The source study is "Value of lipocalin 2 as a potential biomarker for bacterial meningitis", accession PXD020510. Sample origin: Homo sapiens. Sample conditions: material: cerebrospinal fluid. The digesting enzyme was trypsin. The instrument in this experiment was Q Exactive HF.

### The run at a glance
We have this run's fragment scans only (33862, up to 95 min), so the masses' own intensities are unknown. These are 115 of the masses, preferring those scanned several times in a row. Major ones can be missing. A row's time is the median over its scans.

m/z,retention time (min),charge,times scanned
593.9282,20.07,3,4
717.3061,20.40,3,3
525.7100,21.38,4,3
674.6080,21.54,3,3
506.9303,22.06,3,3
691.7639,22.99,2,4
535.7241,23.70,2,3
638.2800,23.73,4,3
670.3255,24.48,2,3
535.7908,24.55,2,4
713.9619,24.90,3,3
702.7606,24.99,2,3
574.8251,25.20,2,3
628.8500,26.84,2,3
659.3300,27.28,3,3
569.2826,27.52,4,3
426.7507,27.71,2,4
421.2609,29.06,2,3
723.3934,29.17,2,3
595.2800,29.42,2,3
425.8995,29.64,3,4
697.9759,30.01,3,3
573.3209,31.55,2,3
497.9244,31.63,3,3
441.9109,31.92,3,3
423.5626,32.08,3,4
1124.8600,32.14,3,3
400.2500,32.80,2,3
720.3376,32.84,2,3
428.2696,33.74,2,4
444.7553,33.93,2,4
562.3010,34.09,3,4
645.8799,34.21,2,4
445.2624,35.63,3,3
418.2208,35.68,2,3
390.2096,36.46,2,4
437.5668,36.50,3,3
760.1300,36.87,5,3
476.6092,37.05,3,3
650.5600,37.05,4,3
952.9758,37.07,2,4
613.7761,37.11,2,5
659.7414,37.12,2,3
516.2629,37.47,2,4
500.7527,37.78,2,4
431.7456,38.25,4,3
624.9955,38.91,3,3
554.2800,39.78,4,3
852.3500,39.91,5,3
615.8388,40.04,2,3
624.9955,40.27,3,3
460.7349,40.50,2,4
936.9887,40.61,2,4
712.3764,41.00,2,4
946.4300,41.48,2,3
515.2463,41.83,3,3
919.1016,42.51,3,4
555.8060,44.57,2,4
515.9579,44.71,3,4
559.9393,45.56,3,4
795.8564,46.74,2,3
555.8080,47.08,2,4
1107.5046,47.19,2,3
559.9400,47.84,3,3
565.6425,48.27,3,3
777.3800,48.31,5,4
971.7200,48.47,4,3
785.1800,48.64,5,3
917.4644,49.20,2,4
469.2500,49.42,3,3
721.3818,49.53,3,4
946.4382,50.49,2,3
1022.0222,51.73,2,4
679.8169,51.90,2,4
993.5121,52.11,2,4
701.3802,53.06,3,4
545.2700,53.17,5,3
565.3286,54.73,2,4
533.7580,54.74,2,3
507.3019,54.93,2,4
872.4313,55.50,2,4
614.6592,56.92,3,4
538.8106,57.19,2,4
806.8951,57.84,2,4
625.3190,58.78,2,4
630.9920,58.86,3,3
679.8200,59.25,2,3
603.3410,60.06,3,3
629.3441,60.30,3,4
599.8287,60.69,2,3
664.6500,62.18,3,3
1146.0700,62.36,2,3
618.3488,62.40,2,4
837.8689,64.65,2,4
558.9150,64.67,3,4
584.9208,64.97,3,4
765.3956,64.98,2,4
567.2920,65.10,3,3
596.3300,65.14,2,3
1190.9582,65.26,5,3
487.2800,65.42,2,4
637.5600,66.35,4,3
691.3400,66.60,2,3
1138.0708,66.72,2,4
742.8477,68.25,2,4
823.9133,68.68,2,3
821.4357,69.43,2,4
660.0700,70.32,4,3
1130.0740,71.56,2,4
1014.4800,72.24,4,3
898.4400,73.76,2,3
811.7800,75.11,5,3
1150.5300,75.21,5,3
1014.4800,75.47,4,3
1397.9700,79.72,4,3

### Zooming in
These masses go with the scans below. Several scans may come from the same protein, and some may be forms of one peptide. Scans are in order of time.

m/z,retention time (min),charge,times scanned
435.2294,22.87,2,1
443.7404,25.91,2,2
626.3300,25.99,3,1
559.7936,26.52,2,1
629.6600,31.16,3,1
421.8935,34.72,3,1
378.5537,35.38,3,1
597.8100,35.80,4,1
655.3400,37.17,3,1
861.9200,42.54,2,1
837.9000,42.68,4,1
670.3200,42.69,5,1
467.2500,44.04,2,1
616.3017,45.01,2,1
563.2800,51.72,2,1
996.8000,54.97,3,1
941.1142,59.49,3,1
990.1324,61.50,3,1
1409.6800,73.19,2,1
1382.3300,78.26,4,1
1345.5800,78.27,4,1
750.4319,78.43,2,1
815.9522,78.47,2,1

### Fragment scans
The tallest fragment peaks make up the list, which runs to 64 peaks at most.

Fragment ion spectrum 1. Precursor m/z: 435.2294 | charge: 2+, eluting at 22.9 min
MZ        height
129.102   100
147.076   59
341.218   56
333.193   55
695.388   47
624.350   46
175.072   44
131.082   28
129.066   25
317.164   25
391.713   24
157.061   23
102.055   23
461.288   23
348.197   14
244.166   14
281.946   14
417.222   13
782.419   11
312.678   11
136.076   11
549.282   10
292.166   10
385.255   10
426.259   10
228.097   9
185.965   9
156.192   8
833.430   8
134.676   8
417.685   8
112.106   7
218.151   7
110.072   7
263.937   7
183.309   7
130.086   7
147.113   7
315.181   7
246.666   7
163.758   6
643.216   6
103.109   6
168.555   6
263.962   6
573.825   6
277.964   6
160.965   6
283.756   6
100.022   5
Fragment assignments: y_1 +K at 147.113, y_2 +W at 333.193, y_3 +K at 461.288, y_4 +Y at 624.350, y_4²⁺ at 312.678, y_5 +A at 695.388, y_5²⁺ at 348.197, y_6 +S at 782.419, y_6²⁺ at 391.713, b_2 +SS at 175.072, y_1-H2O at 129.102, y_1-NH3 at 130.086, y_2-H2O at 315.181, b_2-H2O at 157.061, b_3-H2O at 228.097, a_2 at 147.076, YK internal at 292.166, AYKW internal at 549.282, Imm-Y at 136.076
Proposed sequence: SSAYKWK
Probability correct: 0.99

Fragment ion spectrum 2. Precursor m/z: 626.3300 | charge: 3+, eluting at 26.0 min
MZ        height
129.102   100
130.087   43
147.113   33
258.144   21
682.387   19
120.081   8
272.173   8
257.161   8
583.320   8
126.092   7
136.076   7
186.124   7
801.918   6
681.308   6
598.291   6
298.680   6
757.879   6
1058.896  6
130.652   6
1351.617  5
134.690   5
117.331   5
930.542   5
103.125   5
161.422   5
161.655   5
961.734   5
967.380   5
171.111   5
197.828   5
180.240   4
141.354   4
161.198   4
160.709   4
Fragment assignments: y_1 +K at 147.113, b_2²⁺ +KK at 129.102, y_1-NH3 at 130.087, y_2-H2O at 258.144, Imm-F at 120.081, Imm-Y at 136.076
Proposed sequence: KKYFLQ[+0.9840]TTTPLDYEK via the M+1 peak
Probability correct: 0.30
Other candidates: KKYFLQTTTPLDYEK via the M+2 peak 0.25; AKLYDNHLGKSNNFQK 0.15; another sequence or form 0.30

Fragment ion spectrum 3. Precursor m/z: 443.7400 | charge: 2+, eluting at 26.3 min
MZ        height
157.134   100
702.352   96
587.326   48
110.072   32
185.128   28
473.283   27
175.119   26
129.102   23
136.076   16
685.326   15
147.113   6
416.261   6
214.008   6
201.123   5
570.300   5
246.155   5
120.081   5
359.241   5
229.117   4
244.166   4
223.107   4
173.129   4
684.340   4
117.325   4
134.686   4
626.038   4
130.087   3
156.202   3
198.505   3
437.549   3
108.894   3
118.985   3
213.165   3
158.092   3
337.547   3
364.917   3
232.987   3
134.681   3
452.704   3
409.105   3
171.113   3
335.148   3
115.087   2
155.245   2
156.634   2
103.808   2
Fragment assignments: y_1 +R at 175.119, y_2 +A at 246.155, y_3 +L at 359.241, y_4 +G at 416.261, y_5 +G at 473.283, y_6 +N at 587.326, y_7 +D at 702.352, b_2 +AL at 185.128, y_1-NH3 at 158.092, y_6-NH3 at 570.300, y_7-H2O at 684.340, y_7-NH3 at 685.326, a_2 at 157.134, GL internal at 171.113, LD-CO internal at 201.123, LD internal at 229.117
Proposed sequence: ALDNGGLAR
Probability correct: 0.99

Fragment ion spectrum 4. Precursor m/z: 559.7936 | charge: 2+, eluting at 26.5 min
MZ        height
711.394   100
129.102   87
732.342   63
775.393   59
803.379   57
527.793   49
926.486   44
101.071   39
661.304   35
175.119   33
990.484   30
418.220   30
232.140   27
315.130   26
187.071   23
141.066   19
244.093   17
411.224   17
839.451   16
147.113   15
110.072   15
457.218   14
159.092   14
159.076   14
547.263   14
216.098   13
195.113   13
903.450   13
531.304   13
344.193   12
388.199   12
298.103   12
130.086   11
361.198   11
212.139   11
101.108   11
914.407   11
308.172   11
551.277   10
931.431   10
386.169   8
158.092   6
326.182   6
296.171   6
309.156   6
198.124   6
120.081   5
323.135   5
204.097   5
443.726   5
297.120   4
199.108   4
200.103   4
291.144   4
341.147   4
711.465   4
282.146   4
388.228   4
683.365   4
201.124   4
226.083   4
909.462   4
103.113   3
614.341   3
Fragment assignments: y_1 +R at 175.119, y_2 +W at 361.198, y_4 +GL at 531.304, y_6 +PM[+15.9949] at 775.393, y_6²⁺ at 388.199, y_7 +Q at 903.450, y_8 +S at 990.484, b_3 +KSQ at 344.193, y_1-NH3 at 158.092, y_5-CH4SO at 614.341, y_6-CH4SO at 711.394, y_7-CH4SO at 839.451, y_8-CH4SO at 926.486, b_2-H2O at 198.124, b_2-NH3 at 199.108, b_3-H2O at 326.182, a_1 at 101.108, p-CH4SO²⁺ at 527.793, p-NH3²⁺ at 551.277, Imm-Q at 101.071, Imm-W at 159.092
Proposed sequence: KSQPM[+15.9949]GLWR
Probability correct: 0.70
Other candidates: another sequence or form 0.30

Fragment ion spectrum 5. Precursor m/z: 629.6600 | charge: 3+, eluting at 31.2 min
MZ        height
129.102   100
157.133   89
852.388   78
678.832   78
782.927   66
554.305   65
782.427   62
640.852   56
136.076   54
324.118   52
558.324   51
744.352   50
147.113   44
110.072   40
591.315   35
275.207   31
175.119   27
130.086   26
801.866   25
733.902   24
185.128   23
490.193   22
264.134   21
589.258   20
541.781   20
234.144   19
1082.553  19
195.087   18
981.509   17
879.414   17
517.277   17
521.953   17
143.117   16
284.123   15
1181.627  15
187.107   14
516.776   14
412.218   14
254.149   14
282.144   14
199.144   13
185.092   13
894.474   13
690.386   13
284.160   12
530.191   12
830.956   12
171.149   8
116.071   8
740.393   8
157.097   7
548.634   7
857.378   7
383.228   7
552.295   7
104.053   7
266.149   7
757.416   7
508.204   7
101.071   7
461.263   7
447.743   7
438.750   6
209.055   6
Fragment assignments: y_1 +K at 147.113, y_2 +K at 275.207, y_5 +PGE at 558.324, y_7 +QA at 757.416, y_8 +H at 894.474, y_8²⁺ at 447.743, y_9 +S at 981.509, y_10 +T at 1082.553, y_10²⁺ at 541.781, y_11 +V at 1181.627, y_11²⁺ at 591.315, y_12²⁺ +V at 640.852, y_13²⁺ +V at 690.386, y_14²⁺ +S at 733.902, y_15²⁺ +P at 782.427, y_15³⁺ at 521.953, y_16²⁺ +P at 830.956, y_16³⁺ at 554.305, b_3 +[-17.0265]-QDP at 324.118, b_5 +PS at 508.204, y_1-H2O at 129.102, y_1-NH3 at 130.086, y_7-NH3 at 740.393, b_2-H2O at 209.055, b_5-H2O at 490.193, b_6-H2O at 589.258, PPS-H2O internal at 264.134, PSV-H2O internal at 266.149, PPS internal at 282.144, PGE internal at 284.123, PSV internal at 284.160, PSVV internal at 383.228, PGEK internal at 412.218, Imm-Q at 101.071, Imm-H at 110.072, y_15²⁺ M+1 at 782.927
Proposed sequence: [-17.0265]-QDPPSVVVTSHQAPGEKK
Probability correct: 0.99

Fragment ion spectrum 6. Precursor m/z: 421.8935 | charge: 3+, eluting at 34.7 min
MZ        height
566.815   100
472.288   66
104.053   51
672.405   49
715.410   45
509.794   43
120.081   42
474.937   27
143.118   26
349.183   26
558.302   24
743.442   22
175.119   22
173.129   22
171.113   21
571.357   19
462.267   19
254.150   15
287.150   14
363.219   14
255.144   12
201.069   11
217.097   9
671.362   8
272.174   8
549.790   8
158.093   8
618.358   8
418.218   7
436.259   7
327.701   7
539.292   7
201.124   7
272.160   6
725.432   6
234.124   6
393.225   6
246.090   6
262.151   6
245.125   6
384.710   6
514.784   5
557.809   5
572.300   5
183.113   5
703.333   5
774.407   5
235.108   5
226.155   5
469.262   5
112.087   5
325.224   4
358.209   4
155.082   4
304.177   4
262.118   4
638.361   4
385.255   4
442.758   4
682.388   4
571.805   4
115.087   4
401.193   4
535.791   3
Fragment assignments: y_1 +R at 175.119, y_2 +S at 262.151, y_3 +S at 349.183, y_4 +L at 462.267, y_6 +GV at 618.358, y_7 +P at 715.410, y_7²⁺ at 358.209, y_8²⁺ +R at 436.259, y_9²⁺ +F at 509.794, y_10²⁺ +N at 566.815, b_2 +MN at 246.090, b_6 at 703.333, y_1-NH3 at 158.093, y_2-NH3 at 245.125, y_10-H2O²⁺ at 557.809, y_10-NH3²⁺ at 558.302, PG internal at 155.082, LS-CO internal at 173.129, LS-H2O internal at 183.113, LS internal at 201.124, NF-CO internal at 234.124, PGV internal at 254.150, NF internal at 262.118, FR internal at 304.177, NFR internal at 418.218, Imm-M at 104.053, Imm-R-NH3 at 112.087, Imm-F at 120.081
Proposed sequence: MNFRPGVLSSR
Probability correct: 0.99

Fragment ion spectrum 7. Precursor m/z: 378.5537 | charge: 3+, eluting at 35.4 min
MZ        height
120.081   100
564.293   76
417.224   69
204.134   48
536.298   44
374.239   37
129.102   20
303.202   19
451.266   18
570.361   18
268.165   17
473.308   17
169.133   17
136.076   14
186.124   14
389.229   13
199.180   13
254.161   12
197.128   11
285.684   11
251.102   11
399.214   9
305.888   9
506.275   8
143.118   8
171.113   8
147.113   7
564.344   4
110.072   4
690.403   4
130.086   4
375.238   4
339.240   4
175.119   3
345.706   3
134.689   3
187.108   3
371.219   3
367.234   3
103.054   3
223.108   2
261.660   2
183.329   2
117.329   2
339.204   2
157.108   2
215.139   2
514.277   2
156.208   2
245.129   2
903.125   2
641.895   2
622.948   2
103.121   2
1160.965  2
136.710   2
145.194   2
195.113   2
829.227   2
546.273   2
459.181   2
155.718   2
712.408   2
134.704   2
Fragment assignments: y_1 +K at 147.113, y_2 +G at 204.134, y_3 +V at 303.202, y_4 +A at 374.239, y_5 +V at 473.308, y_6 +P at 570.361, y_6²⁺ at 285.684, b_2 +RP at 254.161, b_3 +Y at 417.224, b_4 +F at 564.293, y_1-H2O at 129.102, y_1-NH3 at 130.086, y_2-H2O at 186.124, y_2-NH3 at 187.108, b_3-H2O at 399.214, a_3 at 389.229, a_4 at 536.298, VA-CO internal at 143.118, PV-CO internal at 169.133, VA internal at 171.113, PV internal at 197.128, FP internal at 245.129, PVA internal at 268.165, PVAV internal at 367.234, Imm-F at 120.081, Imm-Y at 136.076
Proposed sequence: RPYFPVAVGK
Probability correct: 0.99

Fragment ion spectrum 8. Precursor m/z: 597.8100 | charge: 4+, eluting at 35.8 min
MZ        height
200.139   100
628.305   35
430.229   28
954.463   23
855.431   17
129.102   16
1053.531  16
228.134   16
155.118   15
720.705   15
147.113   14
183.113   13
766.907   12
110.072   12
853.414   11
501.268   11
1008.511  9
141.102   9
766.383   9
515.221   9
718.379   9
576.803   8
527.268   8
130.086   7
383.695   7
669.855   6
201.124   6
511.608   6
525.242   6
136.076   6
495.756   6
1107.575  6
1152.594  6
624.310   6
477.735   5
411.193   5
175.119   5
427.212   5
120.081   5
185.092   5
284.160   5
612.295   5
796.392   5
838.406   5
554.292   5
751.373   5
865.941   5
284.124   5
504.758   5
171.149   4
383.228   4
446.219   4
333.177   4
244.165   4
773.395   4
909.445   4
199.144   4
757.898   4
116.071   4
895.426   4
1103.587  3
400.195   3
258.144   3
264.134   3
Fragment assignments: y_1 +K at 147.113, y_3 +GE at 333.177, y_4 +P at 430.229, y_5 +A at 501.268, y_7 +HQ at 766.383, y_7²⁺ at 383.695, y_8 +S at 853.414, y_8²⁺ at 427.212, y_9 +T at 954.463, y_9²⁺ at 477.735, y_10 +V at 1053.531, y_10²⁺ at 527.268, y_11 +V at 1152.594, y_11²⁺ at 576.803, y_13²⁺ +SV at 669.855, y_14²⁺ +P at 718.379, y_15²⁺ +P at 766.907, y_15³⁺ at 511.608, y_20³⁺ at 720.705, b_2 +NI at 228.134, b_7 at 855.431, y_1-H2O at 129.102, y_1-NH3 at 130.086, y_2-H2O at 258.144, y_6-NH3 at 612.295, y_15-H2O²⁺ at 757.898, b_7-NH3 at 838.406, a_2 at 200.139, VV-CO internal at 171.149, VT-H2O internal at 183.113, PS internal at 185.092, VV internal at 199.144, VT internal at 201.124, PGE internal at 284.124, PSV internal at 284.160, PSVV internal at 383.228, DRQ internal at 400.195, DRQD internal at 515.221, Imm-H at 110.072
Proposed sequence: NILDRQDPPSVVVTSHQAPGEK via the M+1 peak
Probability correct: 0.90

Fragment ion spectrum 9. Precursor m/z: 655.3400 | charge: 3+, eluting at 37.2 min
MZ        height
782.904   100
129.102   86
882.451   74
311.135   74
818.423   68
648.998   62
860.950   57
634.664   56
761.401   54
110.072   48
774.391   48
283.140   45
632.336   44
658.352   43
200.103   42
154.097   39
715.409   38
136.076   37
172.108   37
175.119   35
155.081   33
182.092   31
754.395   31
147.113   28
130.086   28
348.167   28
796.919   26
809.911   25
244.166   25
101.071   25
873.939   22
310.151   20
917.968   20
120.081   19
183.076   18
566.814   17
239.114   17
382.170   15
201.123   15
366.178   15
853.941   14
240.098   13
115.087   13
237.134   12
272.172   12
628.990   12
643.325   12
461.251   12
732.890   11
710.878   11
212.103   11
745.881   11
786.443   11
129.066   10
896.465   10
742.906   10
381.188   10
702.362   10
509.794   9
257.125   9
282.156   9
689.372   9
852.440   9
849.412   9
Fragment assignments: y_1 +R at 175.119, y_7 at 715.409, y_9²⁺ +FR at 509.794, y_12²⁺ +RMN[+0.9840] at 710.878, y_13²⁺ +S at 754.395, y_14²⁺ +G at 782.904, y_15²⁺ +A at 818.423, y_16²⁺ +A at 853.941, y_17²⁺ +G at 882.451, y_18²⁺ +A at 917.968, b_2 +QA at 200.103, b_3 +G at 257.125, y_12-NH3²⁺ at 702.362, y_13-NH3²⁺ at 745.881, y_14-NH3²⁺ at 774.391, y_15-NH3²⁺ at 809.911, y_17-NH3²⁺ at 873.939, b_2-H2O at 182.092, b_2-NH3 at 183.076, b_3-H2O at 239.114, b_3-NH3 at 240.098, b_4-H2O at 310.151, b_4-NH3 at 311.135, b_5-H2O at 381.188, b_5-NH3 at 382.170, a_1 at 101.071, a_2 at 172.108, p-H2O³⁺ at 648.998, AG internal at 129.066, PG internal at 155.081, LS internal at 201.123, Imm-F at 120.081
Proposed sequence: QAGAAGSRMN[+0.9840]FRPGVLSSR via the M+1 peak
Probability correct: 0.90

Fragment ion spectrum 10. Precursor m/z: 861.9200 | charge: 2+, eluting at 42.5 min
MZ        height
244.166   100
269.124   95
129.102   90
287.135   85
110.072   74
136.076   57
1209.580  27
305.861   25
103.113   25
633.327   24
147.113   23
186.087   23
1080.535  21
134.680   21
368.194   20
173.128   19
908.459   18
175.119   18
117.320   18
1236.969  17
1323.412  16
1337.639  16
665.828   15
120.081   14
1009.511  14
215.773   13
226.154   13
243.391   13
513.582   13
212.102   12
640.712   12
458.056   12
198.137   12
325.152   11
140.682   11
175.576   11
Fragment assignments: y_1 +K at 147.113, y_2 +P at 244.166, y_5 +M[+15.9949]EL at 633.327, y_7 +FQ at 908.459, y_8 +T at 1009.511, y_9 +A at 1080.535, y_10 +E at 1209.580, y_11 +Q at 1337.639, b_2 +AN at 186.087, b_3 +T at 287.135, y_1-H2O at 129.102, y_2-H2O at 226.154, b_3-H2O at 269.124, b_4-H2O at 368.194, Imm-F at 120.081
Proposed sequence: ANTVQEATFQM[+15.9949]ELPK
Probability correct: 0.99

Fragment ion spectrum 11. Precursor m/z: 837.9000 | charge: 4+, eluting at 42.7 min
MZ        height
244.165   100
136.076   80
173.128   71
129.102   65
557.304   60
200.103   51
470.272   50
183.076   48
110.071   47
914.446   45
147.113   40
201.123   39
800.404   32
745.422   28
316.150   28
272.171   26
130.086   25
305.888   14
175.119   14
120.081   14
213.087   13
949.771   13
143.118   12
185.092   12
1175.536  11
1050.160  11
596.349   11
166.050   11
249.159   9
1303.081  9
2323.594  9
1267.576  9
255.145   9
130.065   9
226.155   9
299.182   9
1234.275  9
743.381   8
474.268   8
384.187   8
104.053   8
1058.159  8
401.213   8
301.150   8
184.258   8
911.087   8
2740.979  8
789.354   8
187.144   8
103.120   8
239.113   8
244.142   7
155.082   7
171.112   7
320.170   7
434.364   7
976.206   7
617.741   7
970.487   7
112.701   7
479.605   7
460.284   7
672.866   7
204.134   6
Fragment assignments: y_1 +R at 175.119, y_2 +P at 272.171, y_4 +PT at 470.272, y_5 +S at 557.304, y_6 +W at 743.381, y_7 +G at 800.404, y_8 +N at 914.446, b_2 +SI at 201.123, b_3 +D at 316.150, b_30³⁺ at 1058.159, y_2-NH3 at 255.145, a_2 at 173.128, VA-CO internal at 143.118, PG internal at 155.082, VA internal at 171.112, SP internal at 185.092, AQ internal at 200.103, PK internal at 226.155, AQT internal at 301.150, Imm-M at 104.053, Imm-H at 110.071, Imm-Y at 136.076
Proposed sequence: SIDVACHPGYALPKAQTTVTCM[+15.9949]ENGWSPTPR via the M+2 peak
Probability correct: 0.50
Other candidates: SIDVACHP[+15.9949]GYALPKAQTTVTCMENGWSPTPR via the M+2 peak 0.30; another sequence or form 0.20

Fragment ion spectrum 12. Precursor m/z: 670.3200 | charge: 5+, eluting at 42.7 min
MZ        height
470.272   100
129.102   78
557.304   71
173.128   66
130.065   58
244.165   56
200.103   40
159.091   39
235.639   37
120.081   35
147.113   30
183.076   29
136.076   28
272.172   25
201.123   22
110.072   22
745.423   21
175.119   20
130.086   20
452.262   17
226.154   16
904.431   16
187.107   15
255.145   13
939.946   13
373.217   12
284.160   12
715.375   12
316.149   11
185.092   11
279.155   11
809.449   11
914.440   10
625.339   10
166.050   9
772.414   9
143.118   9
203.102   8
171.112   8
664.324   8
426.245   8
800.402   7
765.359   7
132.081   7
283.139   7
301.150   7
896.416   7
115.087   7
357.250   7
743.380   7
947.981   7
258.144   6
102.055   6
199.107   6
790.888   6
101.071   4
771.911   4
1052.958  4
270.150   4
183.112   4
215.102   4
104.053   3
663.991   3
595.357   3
Fragment assignments: y_1 +R at 175.119, y_2 +P at 272.172, y_3 +T at 373.217, y_4 +P at 470.272, y_4²⁺ at 235.639, y_5 +S at 557.304, y_5²⁺ at 279.155, y_6 +W at 743.380, y_7 +G at 800.402, y_8 +N at 914.440, b_2 +SI at 201.123, b_3 +D at 316.149, y_2-NH3 at 255.145, y_4-H2O at 452.262, y_5-H2O²⁺ at 270.150, b_2-H2O at 183.112, a_2 at 173.128, VA-CO internal at 143.118, VA internal at 171.112, SP internal at 185.092, DV-CO internal at 187.107, PT internal at 199.107, AQ internal at 200.103, TT internal at 203.102, DV internal at 215.102, PK internal at 226.154, AQT-H2O internal at 283.139, AQT internal at 301.150, Imm-Q at 101.071, Imm-E at 102.055, Imm-M at 104.053, Imm-H at 110.072, Imm-Y at 136.076, Imm-W at 159.091
Proposed sequence: SIDVACHPGYALPKAQTTVTCM[+15.9949]ENGWSPTPR via the M+1 peak
Probability correct: 0.65
Other candidates: SIDVACHP[+15.9949]GYALPKAQTTVTCMENGWSPTPR via the M+1 peak 0.15; another sequence or form 0.20

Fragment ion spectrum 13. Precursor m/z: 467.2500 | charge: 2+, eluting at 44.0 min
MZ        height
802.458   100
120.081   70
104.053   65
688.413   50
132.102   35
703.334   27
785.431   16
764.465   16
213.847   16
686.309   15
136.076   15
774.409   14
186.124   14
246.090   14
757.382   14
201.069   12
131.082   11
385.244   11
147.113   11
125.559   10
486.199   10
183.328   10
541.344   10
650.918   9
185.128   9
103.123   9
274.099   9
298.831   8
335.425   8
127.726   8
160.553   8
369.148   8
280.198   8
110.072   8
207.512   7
Compared with scan 6, this peptide measures about 330.17 Da lighter. Shared peaks include that scan's b_2 and b_6. Shifted by that mass: scan 6's y_7 to 385.244 (y_4 here).
Fragment assignments: y_1 +L at 132.102, y_4 +PGV at 385.244, y_5 +R at 541.344, y_6 +F at 688.413, y_7 +N at 802.458, b_2 +MN at 246.090, b_6 at 703.334, y_7-NH3 at 785.431, b_6-NH3 at 686.309, Imm-M at 104.053, Imm-F at 120.081
Proposed sequence: MNFRPGVL
Probability correct: 0.99

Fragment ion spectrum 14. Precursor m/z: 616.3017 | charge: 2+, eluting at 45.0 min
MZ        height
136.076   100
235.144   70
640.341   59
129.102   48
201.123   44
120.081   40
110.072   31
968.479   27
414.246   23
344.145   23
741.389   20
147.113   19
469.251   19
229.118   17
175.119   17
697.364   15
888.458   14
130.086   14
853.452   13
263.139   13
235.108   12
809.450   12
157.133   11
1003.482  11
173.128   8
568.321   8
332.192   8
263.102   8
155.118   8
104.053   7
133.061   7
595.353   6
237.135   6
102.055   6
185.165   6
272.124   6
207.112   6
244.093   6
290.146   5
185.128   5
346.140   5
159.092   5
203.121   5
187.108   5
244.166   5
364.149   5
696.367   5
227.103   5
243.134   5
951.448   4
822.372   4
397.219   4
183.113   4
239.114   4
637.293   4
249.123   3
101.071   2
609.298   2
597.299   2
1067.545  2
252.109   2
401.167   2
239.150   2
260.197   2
Fragment assignments: y_1 +R at 175.119, y_4 +PAA at 414.246, y_6 +PE at 640.341, y_7 +T at 741.389, y_8 +F at 888.458, y_9 +D at 1003.482, b_2 +DL at 229.118, b_3 +D at 344.145, y_4-NH3 at 397.219, a_2 at 201.123, DFT-H2O internal at 346.140, DFT internal at 364.149, Imm-E at 102.055, Imm-F at 120.081
Proposed sequence: DLDFTPEPAAR
Probability correct: 0.99

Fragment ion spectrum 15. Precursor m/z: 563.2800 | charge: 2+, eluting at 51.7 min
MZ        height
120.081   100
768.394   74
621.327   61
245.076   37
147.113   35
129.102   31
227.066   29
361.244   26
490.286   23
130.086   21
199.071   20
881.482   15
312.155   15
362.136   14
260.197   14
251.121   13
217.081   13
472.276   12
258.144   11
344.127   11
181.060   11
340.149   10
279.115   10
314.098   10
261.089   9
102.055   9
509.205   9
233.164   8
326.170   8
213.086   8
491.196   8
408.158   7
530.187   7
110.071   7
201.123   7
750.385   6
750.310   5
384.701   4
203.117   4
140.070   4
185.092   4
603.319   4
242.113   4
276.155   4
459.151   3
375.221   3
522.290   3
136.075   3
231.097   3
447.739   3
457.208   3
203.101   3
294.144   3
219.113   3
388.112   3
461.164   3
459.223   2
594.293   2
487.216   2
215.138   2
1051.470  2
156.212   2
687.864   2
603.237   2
Fragment assignments: y_1 +K at 147.113, y_2 +L at 260.197, y_3 +T at 361.244, y_4 +E at 490.286, y_5 +M at 621.327, y_6 +F at 768.394, y_6²⁺ at 384.701, y_7 +I at 881.482, b_2 +ED at 245.076, y_1-H2O at 129.102, y_1-NH3 at 130.086, y_4-H2O at 472.276, y_5-H2O at 603.319, y_6-H2O at 750.385, b_2-H2O at 227.066, b_3-H2O at 340.149, b_4-H2O at 487.216, a_1 at 102.055, a_2 at 217.081, ET-CO internal at 203.101, ET-H2O internal at 213.086, TL internal at 215.138, ET internal at 231.097, FM-CO internal at 251.121, ME internal at 261.089, FM internal at 279.115, MET-H2O internal at 344.127, MET internal at 362.136, FME internal at 408.158, FMET internal at 509.205, Imm-F at 120.081
Proposed sequence: EDIFMETLK
Probability correct: 0.99

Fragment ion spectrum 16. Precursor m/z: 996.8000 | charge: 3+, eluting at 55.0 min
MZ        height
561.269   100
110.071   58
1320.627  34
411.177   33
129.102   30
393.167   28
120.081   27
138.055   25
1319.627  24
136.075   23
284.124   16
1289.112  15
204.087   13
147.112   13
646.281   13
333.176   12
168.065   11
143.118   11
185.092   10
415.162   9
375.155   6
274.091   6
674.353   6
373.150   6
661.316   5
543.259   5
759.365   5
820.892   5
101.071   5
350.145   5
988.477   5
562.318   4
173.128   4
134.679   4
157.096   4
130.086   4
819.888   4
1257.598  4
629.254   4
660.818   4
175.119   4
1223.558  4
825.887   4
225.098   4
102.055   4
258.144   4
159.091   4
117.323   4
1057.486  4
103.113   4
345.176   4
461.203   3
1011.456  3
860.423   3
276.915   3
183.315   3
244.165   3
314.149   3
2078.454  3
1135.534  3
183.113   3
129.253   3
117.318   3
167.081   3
Fragment assignments: y_1 +K at 147.112, y_3 +GE at 333.176, y_5 +PM at 561.269, y_6 +I at 674.353, y_9 +ENA at 988.477, y_10 +F at 1135.534, y_12 +PS at 1319.627, y_24²⁺ at 1289.112, b_3 +WSH at 411.177, y_1-H2O at 129.102, y_1-NH3 at 130.086, y_2-H2O at 258.144, y_5-H2O at 543.259, b_3-H2O at 393.167, b_15-H2O²⁺ at 825.887, PS-CO internal at 157.096, PS-H2O internal at 167.081, PS internal at 185.092, SH internal at 225.098, KTD internal at 345.176, PMGE internal at 415.162, PSFE internal at 461.203, PSFENA internal at 646.281, Imm-E at 102.055, Imm-H at 110.071, Imm-F at 120.081, Imm-W at 159.091, y_12 M+1 at 1320.627
Proposed sequence: WSHPPSCIKTDCLSLPSFENAIPMGEK via the M+1 peak
Probability correct: 0.65
Other candidates: WSHPPSCIKTDCLSLPSFEN[+0.9840]AIPMGEK 0.10; another sequence or form 0.25

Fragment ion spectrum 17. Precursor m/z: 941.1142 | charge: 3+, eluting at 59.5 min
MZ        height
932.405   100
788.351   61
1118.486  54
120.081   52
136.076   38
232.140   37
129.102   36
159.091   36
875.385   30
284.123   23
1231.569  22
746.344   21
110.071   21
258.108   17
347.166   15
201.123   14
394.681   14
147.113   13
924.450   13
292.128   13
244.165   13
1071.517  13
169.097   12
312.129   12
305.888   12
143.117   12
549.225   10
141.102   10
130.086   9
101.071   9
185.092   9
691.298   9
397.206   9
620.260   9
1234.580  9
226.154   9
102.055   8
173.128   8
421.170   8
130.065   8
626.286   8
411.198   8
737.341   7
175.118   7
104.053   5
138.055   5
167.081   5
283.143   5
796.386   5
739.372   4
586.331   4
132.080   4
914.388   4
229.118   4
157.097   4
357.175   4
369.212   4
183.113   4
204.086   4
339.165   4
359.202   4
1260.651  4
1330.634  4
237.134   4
Fragment assignments: y_1 +R at 175.118, y_2 +G at 232.140, y_3 +D at 347.166, y_5 +SD at 549.225, y_6 +A at 620.260, y_7 +A at 691.298, y_8 +P at 788.351, y_8²⁺ at 394.681, y_9 +S at 875.385, y_10 +G at 932.405, y_11 +W at 1118.486, y_12 +L at 1231.569, y_13 +V at 1330.634, b_3 +SSH at 312.129, b_4 +V at 411.198, b_7 +GGT at 626.286, b_8 +L at 739.372, b_9 +G at 796.386, b_10 +Q at 924.450, b_11 +F at 1071.517, b_12 +Y at 1234.580, b_14²⁺ +QE at 746.344, y_10-H2O at 914.388, b_14-H2O²⁺ at 737.341, VG-CO internal at 129.102, PA-CO internal at 141.102, VG internal at 157.097, SP-H2O internal at 167.081, PA internal at 169.097, SP internal at 185.092, EV-CO internal at 201.123, EV internal at 229.118, HV internal at 237.134, QE internal at 258.108, YQ internal at 292.128, QEV-H2O internal at 339.165, QEV internal at 357.175, YQE internal at 421.170, Imm-Q at 101.071, Imm-E at 102.055, Imm-H at 110.071, Imm-F at 120.081, Imm-Y at 136.076, Imm-W at 159.091
Proposed sequence: SSHVGGTLGQFYQEVLWGSPAASDDGR
Probability correct: 0.99

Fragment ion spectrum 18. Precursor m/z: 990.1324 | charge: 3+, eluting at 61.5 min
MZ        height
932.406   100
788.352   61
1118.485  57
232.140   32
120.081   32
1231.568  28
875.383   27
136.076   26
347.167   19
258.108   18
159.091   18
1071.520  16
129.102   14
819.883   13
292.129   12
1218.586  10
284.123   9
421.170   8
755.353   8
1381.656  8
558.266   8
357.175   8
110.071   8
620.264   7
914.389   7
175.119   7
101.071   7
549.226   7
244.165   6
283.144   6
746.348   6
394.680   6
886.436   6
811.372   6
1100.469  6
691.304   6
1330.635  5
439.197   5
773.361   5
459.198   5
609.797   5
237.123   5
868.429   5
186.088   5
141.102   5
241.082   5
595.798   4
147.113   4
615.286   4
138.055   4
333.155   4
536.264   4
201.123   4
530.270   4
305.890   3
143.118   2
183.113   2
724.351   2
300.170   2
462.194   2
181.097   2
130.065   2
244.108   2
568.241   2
Compared with scan 17, the neutral mass is about 147.05 Da heavier. Shared peaks include that scan's y_7, y_8, y_8²⁺, y_9, y_10, y_11, y_12 and y_13. Shifted by that mass: scan 17's b_4 to 558.266 (b_5 here), b_8 to 886.436 (b_9 here), b_10 to 1071.520 (b_11 here), b_11 to 1218.586 (b_12 here), b_12 to 1381.656 (b_13 here).
Fragment assignments: y_1 +R at 175.119, y_2 +G at 232.140, y_3 +D at 347.167, y_4 +D at 462.194, y_5 +S at 549.226, y_6 +A at 620.264, y_7 +A at 691.304, y_8 +P at 788.352, y_8²⁺ at 394.680, y_9 +S at 875.383, y_10 +G at 932.406, y_11 +W at 1118.485, y_12 +L at 1231.568, y_13 +V at 1330.635, b_4 at 459.198, b_5 +V at 558.266, b_6 +G at 615.286, b_8 +GT at 773.361, b_9 +L at 886.436, b_11 +GQ at 1071.520, b_11²⁺ at 536.264, b_12 +F at 1218.586, b_12²⁺ at 609.797, b_13 +Y at 1381.656, b_14²⁺ +Q at 755.353, b_15²⁺ +E at 819.883, y_10-H2O at 914.389, y_11-H2O at 1100.469, b_9-H2O at 868.429, b_14-H2O²⁺ at 746.348, b_15-NH3²⁺ at 811.372, a_5 at 530.270, GQ internal at 186.088, WG internal at 244.108, QE internal at 258.108, YQ internal at 292.129, LW internal at 300.170, GQF internal at 333.155, QEV internal at 357.175, YQE internal at 421.170, QFY internal at 439.197, FYQE internal at 568.241, Imm-Q at 101.071, Imm-H at 110.071, Imm-F at 120.081, Imm-Y at 136.076, Imm-W at 159.091
Proposed sequence: FSSHVGGTLGQFYQEVLWGSPAASDDGR
Probability correct: 0.99

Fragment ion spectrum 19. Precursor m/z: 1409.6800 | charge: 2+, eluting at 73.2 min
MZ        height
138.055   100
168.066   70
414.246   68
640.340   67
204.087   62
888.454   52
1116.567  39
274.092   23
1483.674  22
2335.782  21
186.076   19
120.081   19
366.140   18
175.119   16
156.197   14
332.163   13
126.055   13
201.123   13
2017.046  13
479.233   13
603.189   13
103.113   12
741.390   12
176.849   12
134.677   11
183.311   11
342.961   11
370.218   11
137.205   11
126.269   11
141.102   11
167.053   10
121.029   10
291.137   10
Against scan 14, the neutral mass is about 1586.76 Da heavier. The peaks in common include scan 14's y_1, y_4, y_6, y_7 and y_8.
Fragment assignments: y_1 +R at 175.119, y_4 +PAA at 414.246, y_6 +PE at 640.340, y_7 +T at 741.390, y_8 +F at 888.454, y_10 +LD at 1116.567, y_13 +DHD at 1483.674, b_2 +SL at 201.123, b_3 +M at 332.163, b_4 +F at 479.233, Imm-F at 120.081
Proposed sequence: SLMFMQWGQLLDHDLDFTPEPAAR
Probability correct: 0.90

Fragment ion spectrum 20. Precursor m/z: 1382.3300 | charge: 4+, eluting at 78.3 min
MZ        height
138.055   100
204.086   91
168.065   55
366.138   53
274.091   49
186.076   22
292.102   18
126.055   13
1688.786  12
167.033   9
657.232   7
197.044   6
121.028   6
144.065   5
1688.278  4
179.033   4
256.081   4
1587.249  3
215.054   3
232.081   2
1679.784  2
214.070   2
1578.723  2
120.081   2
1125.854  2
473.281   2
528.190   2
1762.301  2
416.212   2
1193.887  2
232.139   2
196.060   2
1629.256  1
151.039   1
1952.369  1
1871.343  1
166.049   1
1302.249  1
Fragment assignments: none made
Proposed sequence: not identified

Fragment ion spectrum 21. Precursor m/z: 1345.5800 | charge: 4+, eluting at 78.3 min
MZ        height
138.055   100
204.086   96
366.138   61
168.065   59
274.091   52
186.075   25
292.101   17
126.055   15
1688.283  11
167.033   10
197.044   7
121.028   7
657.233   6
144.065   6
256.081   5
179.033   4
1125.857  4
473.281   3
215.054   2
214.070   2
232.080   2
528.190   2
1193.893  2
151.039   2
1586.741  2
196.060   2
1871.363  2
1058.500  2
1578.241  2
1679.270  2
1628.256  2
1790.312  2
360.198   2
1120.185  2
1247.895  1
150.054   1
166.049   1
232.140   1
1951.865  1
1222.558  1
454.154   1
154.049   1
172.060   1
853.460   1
Fragment assignments: none made
Proposed sequence: not identified

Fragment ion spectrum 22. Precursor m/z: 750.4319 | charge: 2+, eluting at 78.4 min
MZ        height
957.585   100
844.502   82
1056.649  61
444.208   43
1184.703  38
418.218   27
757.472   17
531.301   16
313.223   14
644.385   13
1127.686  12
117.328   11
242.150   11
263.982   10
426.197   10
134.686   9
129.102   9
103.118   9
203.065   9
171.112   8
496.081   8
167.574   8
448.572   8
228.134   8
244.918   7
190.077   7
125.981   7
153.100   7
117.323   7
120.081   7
Fragment assignments: y_3 +WGR at 418.218, y_4 +L at 531.301, y_5 +L at 644.385, y_6 +L at 757.472, y_7 +S at 844.502, y_8 +I at 957.585, y_9 +V at 1056.649, y_10 +A at 1127.686, y_11 +G at 1184.703, b_2 +SD at 203.065, b_5 +LGA at 444.208, b_5-H2O at 426.197, LG internal at 171.112, GAV internal at 228.134, LGA internal at 242.150
Proposed sequence: SDLGAVISLLLWGR
Probability correct: 0.99

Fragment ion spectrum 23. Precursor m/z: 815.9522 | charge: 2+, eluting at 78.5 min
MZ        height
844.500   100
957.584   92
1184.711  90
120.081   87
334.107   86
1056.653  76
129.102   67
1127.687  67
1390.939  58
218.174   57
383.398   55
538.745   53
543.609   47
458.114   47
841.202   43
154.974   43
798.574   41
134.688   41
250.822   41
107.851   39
Compared with scan 22, the neutral mass is about 131.04 Da heavier. Shared peaks include that scan's y_7, y_8, y_9, y_10 and y_11. Shifted by that mass: that scan's b_2 to 334.107 (b_3 here).
Fragment assignments: y_7 at 844.500, y_8 +I at 957.584, y_9 +V at 1056.653, y_10 +A at 1127.687, y_11 +G at 1184.711, b_3 +MSD at 334.107
Proposed sequence: MSDLGAVISLLLWGR
Probability correct: 0.90

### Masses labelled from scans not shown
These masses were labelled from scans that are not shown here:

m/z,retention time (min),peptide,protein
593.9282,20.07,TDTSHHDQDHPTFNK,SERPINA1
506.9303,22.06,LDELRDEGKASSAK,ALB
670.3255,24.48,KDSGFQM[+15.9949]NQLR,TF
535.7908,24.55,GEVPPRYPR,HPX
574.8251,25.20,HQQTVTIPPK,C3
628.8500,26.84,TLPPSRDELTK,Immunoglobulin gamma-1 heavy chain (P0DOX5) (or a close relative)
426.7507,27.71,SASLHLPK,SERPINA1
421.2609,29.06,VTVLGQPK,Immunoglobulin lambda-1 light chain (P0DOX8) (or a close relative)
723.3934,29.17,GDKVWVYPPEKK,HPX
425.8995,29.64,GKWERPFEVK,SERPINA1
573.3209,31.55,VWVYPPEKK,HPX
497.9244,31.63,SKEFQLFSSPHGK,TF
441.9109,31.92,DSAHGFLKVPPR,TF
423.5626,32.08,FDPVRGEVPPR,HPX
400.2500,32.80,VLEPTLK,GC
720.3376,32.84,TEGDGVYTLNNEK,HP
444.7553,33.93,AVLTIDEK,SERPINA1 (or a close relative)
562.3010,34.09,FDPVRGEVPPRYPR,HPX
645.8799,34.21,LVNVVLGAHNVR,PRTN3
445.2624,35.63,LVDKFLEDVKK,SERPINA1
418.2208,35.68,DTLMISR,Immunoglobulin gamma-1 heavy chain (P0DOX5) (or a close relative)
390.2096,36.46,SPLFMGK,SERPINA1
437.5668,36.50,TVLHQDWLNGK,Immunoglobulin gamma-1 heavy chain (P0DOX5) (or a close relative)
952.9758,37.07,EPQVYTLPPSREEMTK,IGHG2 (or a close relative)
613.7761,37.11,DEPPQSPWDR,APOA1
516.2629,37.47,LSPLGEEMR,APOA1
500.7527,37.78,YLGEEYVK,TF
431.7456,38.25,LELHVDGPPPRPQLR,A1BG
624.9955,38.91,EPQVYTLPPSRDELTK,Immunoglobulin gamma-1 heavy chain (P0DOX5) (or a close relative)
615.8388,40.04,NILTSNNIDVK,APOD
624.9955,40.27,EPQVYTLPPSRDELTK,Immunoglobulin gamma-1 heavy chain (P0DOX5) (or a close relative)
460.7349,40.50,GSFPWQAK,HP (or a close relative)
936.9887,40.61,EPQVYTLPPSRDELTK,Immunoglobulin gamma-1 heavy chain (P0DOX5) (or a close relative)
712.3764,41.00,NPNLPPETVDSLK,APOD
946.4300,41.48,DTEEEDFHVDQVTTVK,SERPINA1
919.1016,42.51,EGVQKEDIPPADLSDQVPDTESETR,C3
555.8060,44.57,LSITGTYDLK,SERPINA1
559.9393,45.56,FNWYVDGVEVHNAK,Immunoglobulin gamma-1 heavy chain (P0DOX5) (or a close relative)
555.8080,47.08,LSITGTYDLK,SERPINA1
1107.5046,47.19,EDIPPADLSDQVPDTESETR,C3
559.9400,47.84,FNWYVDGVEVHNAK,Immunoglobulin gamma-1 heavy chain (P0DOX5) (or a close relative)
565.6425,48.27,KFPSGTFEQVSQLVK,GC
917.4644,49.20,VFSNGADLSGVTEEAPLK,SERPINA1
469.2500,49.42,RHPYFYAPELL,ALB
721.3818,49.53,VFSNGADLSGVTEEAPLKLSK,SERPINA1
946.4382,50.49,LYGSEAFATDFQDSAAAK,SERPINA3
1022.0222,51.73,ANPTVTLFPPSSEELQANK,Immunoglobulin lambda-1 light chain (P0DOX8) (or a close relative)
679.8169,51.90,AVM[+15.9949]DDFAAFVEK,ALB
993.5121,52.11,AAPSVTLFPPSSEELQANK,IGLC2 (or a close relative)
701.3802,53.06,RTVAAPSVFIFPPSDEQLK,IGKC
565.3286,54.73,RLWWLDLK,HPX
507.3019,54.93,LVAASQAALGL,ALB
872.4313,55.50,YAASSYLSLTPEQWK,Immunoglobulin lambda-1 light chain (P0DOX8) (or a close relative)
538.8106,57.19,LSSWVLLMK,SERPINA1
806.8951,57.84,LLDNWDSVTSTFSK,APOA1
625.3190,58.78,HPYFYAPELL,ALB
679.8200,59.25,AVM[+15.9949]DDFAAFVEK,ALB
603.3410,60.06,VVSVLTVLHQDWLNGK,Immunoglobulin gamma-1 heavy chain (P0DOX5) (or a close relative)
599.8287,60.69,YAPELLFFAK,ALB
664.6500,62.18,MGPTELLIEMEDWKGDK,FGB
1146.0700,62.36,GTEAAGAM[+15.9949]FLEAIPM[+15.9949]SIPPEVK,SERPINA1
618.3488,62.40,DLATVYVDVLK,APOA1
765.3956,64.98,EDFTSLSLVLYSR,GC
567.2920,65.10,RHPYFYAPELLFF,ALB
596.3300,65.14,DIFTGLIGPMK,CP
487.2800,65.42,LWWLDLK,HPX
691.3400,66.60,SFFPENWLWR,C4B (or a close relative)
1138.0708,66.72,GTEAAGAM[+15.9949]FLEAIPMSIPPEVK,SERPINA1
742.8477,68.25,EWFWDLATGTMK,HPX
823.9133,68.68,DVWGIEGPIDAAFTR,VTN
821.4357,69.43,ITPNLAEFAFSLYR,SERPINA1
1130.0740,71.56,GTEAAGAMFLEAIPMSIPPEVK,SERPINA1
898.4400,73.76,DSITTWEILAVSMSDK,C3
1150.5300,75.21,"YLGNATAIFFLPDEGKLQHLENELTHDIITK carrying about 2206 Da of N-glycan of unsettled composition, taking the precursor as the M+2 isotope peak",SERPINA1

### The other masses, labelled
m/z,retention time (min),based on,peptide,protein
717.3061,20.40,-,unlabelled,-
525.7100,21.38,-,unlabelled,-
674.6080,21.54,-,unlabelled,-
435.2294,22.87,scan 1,SSAYKWK,ITIH4
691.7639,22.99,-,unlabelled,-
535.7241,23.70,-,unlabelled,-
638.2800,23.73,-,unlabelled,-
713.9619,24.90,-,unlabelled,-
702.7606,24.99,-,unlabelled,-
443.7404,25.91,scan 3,ALDNGGLAR,ITIH4
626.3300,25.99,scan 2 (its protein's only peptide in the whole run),KKYFLQ[+0.9840]TTTPLDYEK via the M+1 peak (only a guess),"PCDH1, if the peptide is right (rests on one peptide)"
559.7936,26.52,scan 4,KSQPM[+15.9949]GLWR (uncertain),"AZGP1, if the peptide is right"
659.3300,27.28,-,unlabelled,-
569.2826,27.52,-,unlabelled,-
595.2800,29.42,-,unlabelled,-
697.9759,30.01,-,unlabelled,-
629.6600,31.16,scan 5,[-17.0265]-QDPPSVVVTSHQAPGEKK,AZGP1
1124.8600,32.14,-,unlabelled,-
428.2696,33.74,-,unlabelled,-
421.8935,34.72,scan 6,MNFRPGVLSSR,ITIH4
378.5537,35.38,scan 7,RPYFPVAVGK,CFH (or a close relative)
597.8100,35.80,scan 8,NILDRQDPPSVVVTSHQAPGEK via the M+1 peak,AZGP1
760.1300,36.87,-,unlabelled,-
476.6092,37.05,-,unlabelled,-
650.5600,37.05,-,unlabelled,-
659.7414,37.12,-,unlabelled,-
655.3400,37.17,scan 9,QAGAAGSRMN[+0.9840]FRPGVLSSR via the M+1 peak,ITIH4
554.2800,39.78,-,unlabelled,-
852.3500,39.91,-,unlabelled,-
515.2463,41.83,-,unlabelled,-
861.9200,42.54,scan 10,ANTVQEATFQM[+15.9949]ELPK,ITIH4
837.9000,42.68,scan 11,SIDVACHPGYALPKAQTTVTCM[+15.9949]ENGWSPTPR via the M+2 peak (site uncertain),CFH
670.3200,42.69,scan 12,SIDVACHPGYALPKAQTTVTCM[+15.9949]ENGWSPTPR via the M+1 peak (site uncertain),CFH
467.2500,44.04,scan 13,MNFRPGVL,ITIH4
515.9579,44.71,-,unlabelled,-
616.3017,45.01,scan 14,DLDFTPEPAAR,MPO
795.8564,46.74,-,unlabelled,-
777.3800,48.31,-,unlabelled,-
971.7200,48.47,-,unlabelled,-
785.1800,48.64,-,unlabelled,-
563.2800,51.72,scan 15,EDIFMETLK,AZGP1
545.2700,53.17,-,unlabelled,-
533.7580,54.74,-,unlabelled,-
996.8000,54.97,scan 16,WSHPPSCIKTDCLSLPSFENAIPMGEK via the M+1 peak (uncertain),"CFH, if the peptide is right"
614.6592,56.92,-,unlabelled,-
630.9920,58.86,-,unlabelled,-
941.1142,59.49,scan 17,SSHVGGTLGQFYQEVLWGSPAASDDGR,ITIH4
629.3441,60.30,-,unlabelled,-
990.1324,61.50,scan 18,FSSHVGGTLGQFYQEVLWGSPAASDDGR,ITIH4
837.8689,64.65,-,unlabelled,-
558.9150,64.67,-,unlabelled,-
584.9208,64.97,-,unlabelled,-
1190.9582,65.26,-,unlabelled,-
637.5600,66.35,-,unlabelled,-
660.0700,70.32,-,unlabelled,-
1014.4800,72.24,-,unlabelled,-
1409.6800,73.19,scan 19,SLMFMQWGQLLDHDLDFTPEPAAR,MPO
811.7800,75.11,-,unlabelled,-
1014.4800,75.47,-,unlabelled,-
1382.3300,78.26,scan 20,unlabelled,-
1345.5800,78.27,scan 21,unlabelled,-
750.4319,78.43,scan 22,SDLGAVISLLLWGR,HPR
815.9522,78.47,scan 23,MSDLGAVISLLLWGR,HPR
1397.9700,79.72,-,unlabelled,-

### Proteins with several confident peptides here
- Scans 1, 3, 6, 9, 10, 13, 17 and 18: 8 peptides of Inter-alpha-trypsin inhibitor heavy chain H4 (ITIH4, Q14624). These scans cover residues 61-75, 430-438, 650-668, 809-815 and 867-894 of its 930 residues.
- Scans 5, 8 and 15: 3 peptides of Zinc-alpha-2-glycoprotein (AZGP1, P25311). These scans cover residues 94-102 and 199-221 of its 298 residues. Scan 4 may belong here too.
- Scans 7, 11 and 12: 2 peptides of Complement factor H (CFH, P08603). These scans cover residues 342-351 and 411-441 of its 1231 residues. 1 of the peptides could also come from a close relative. Scan 16 may belong here too.
- Scans 14 and 19: 2 peptides of Myeloperoxidase (MPO, P05164). These scans cover residues 249-272 of its 745 residues.
- Scans 22 and 23: 2 peptides of Haptoglobin-related protein (HPR, P00739). These scans cover residues 1-15 of its 348 residues.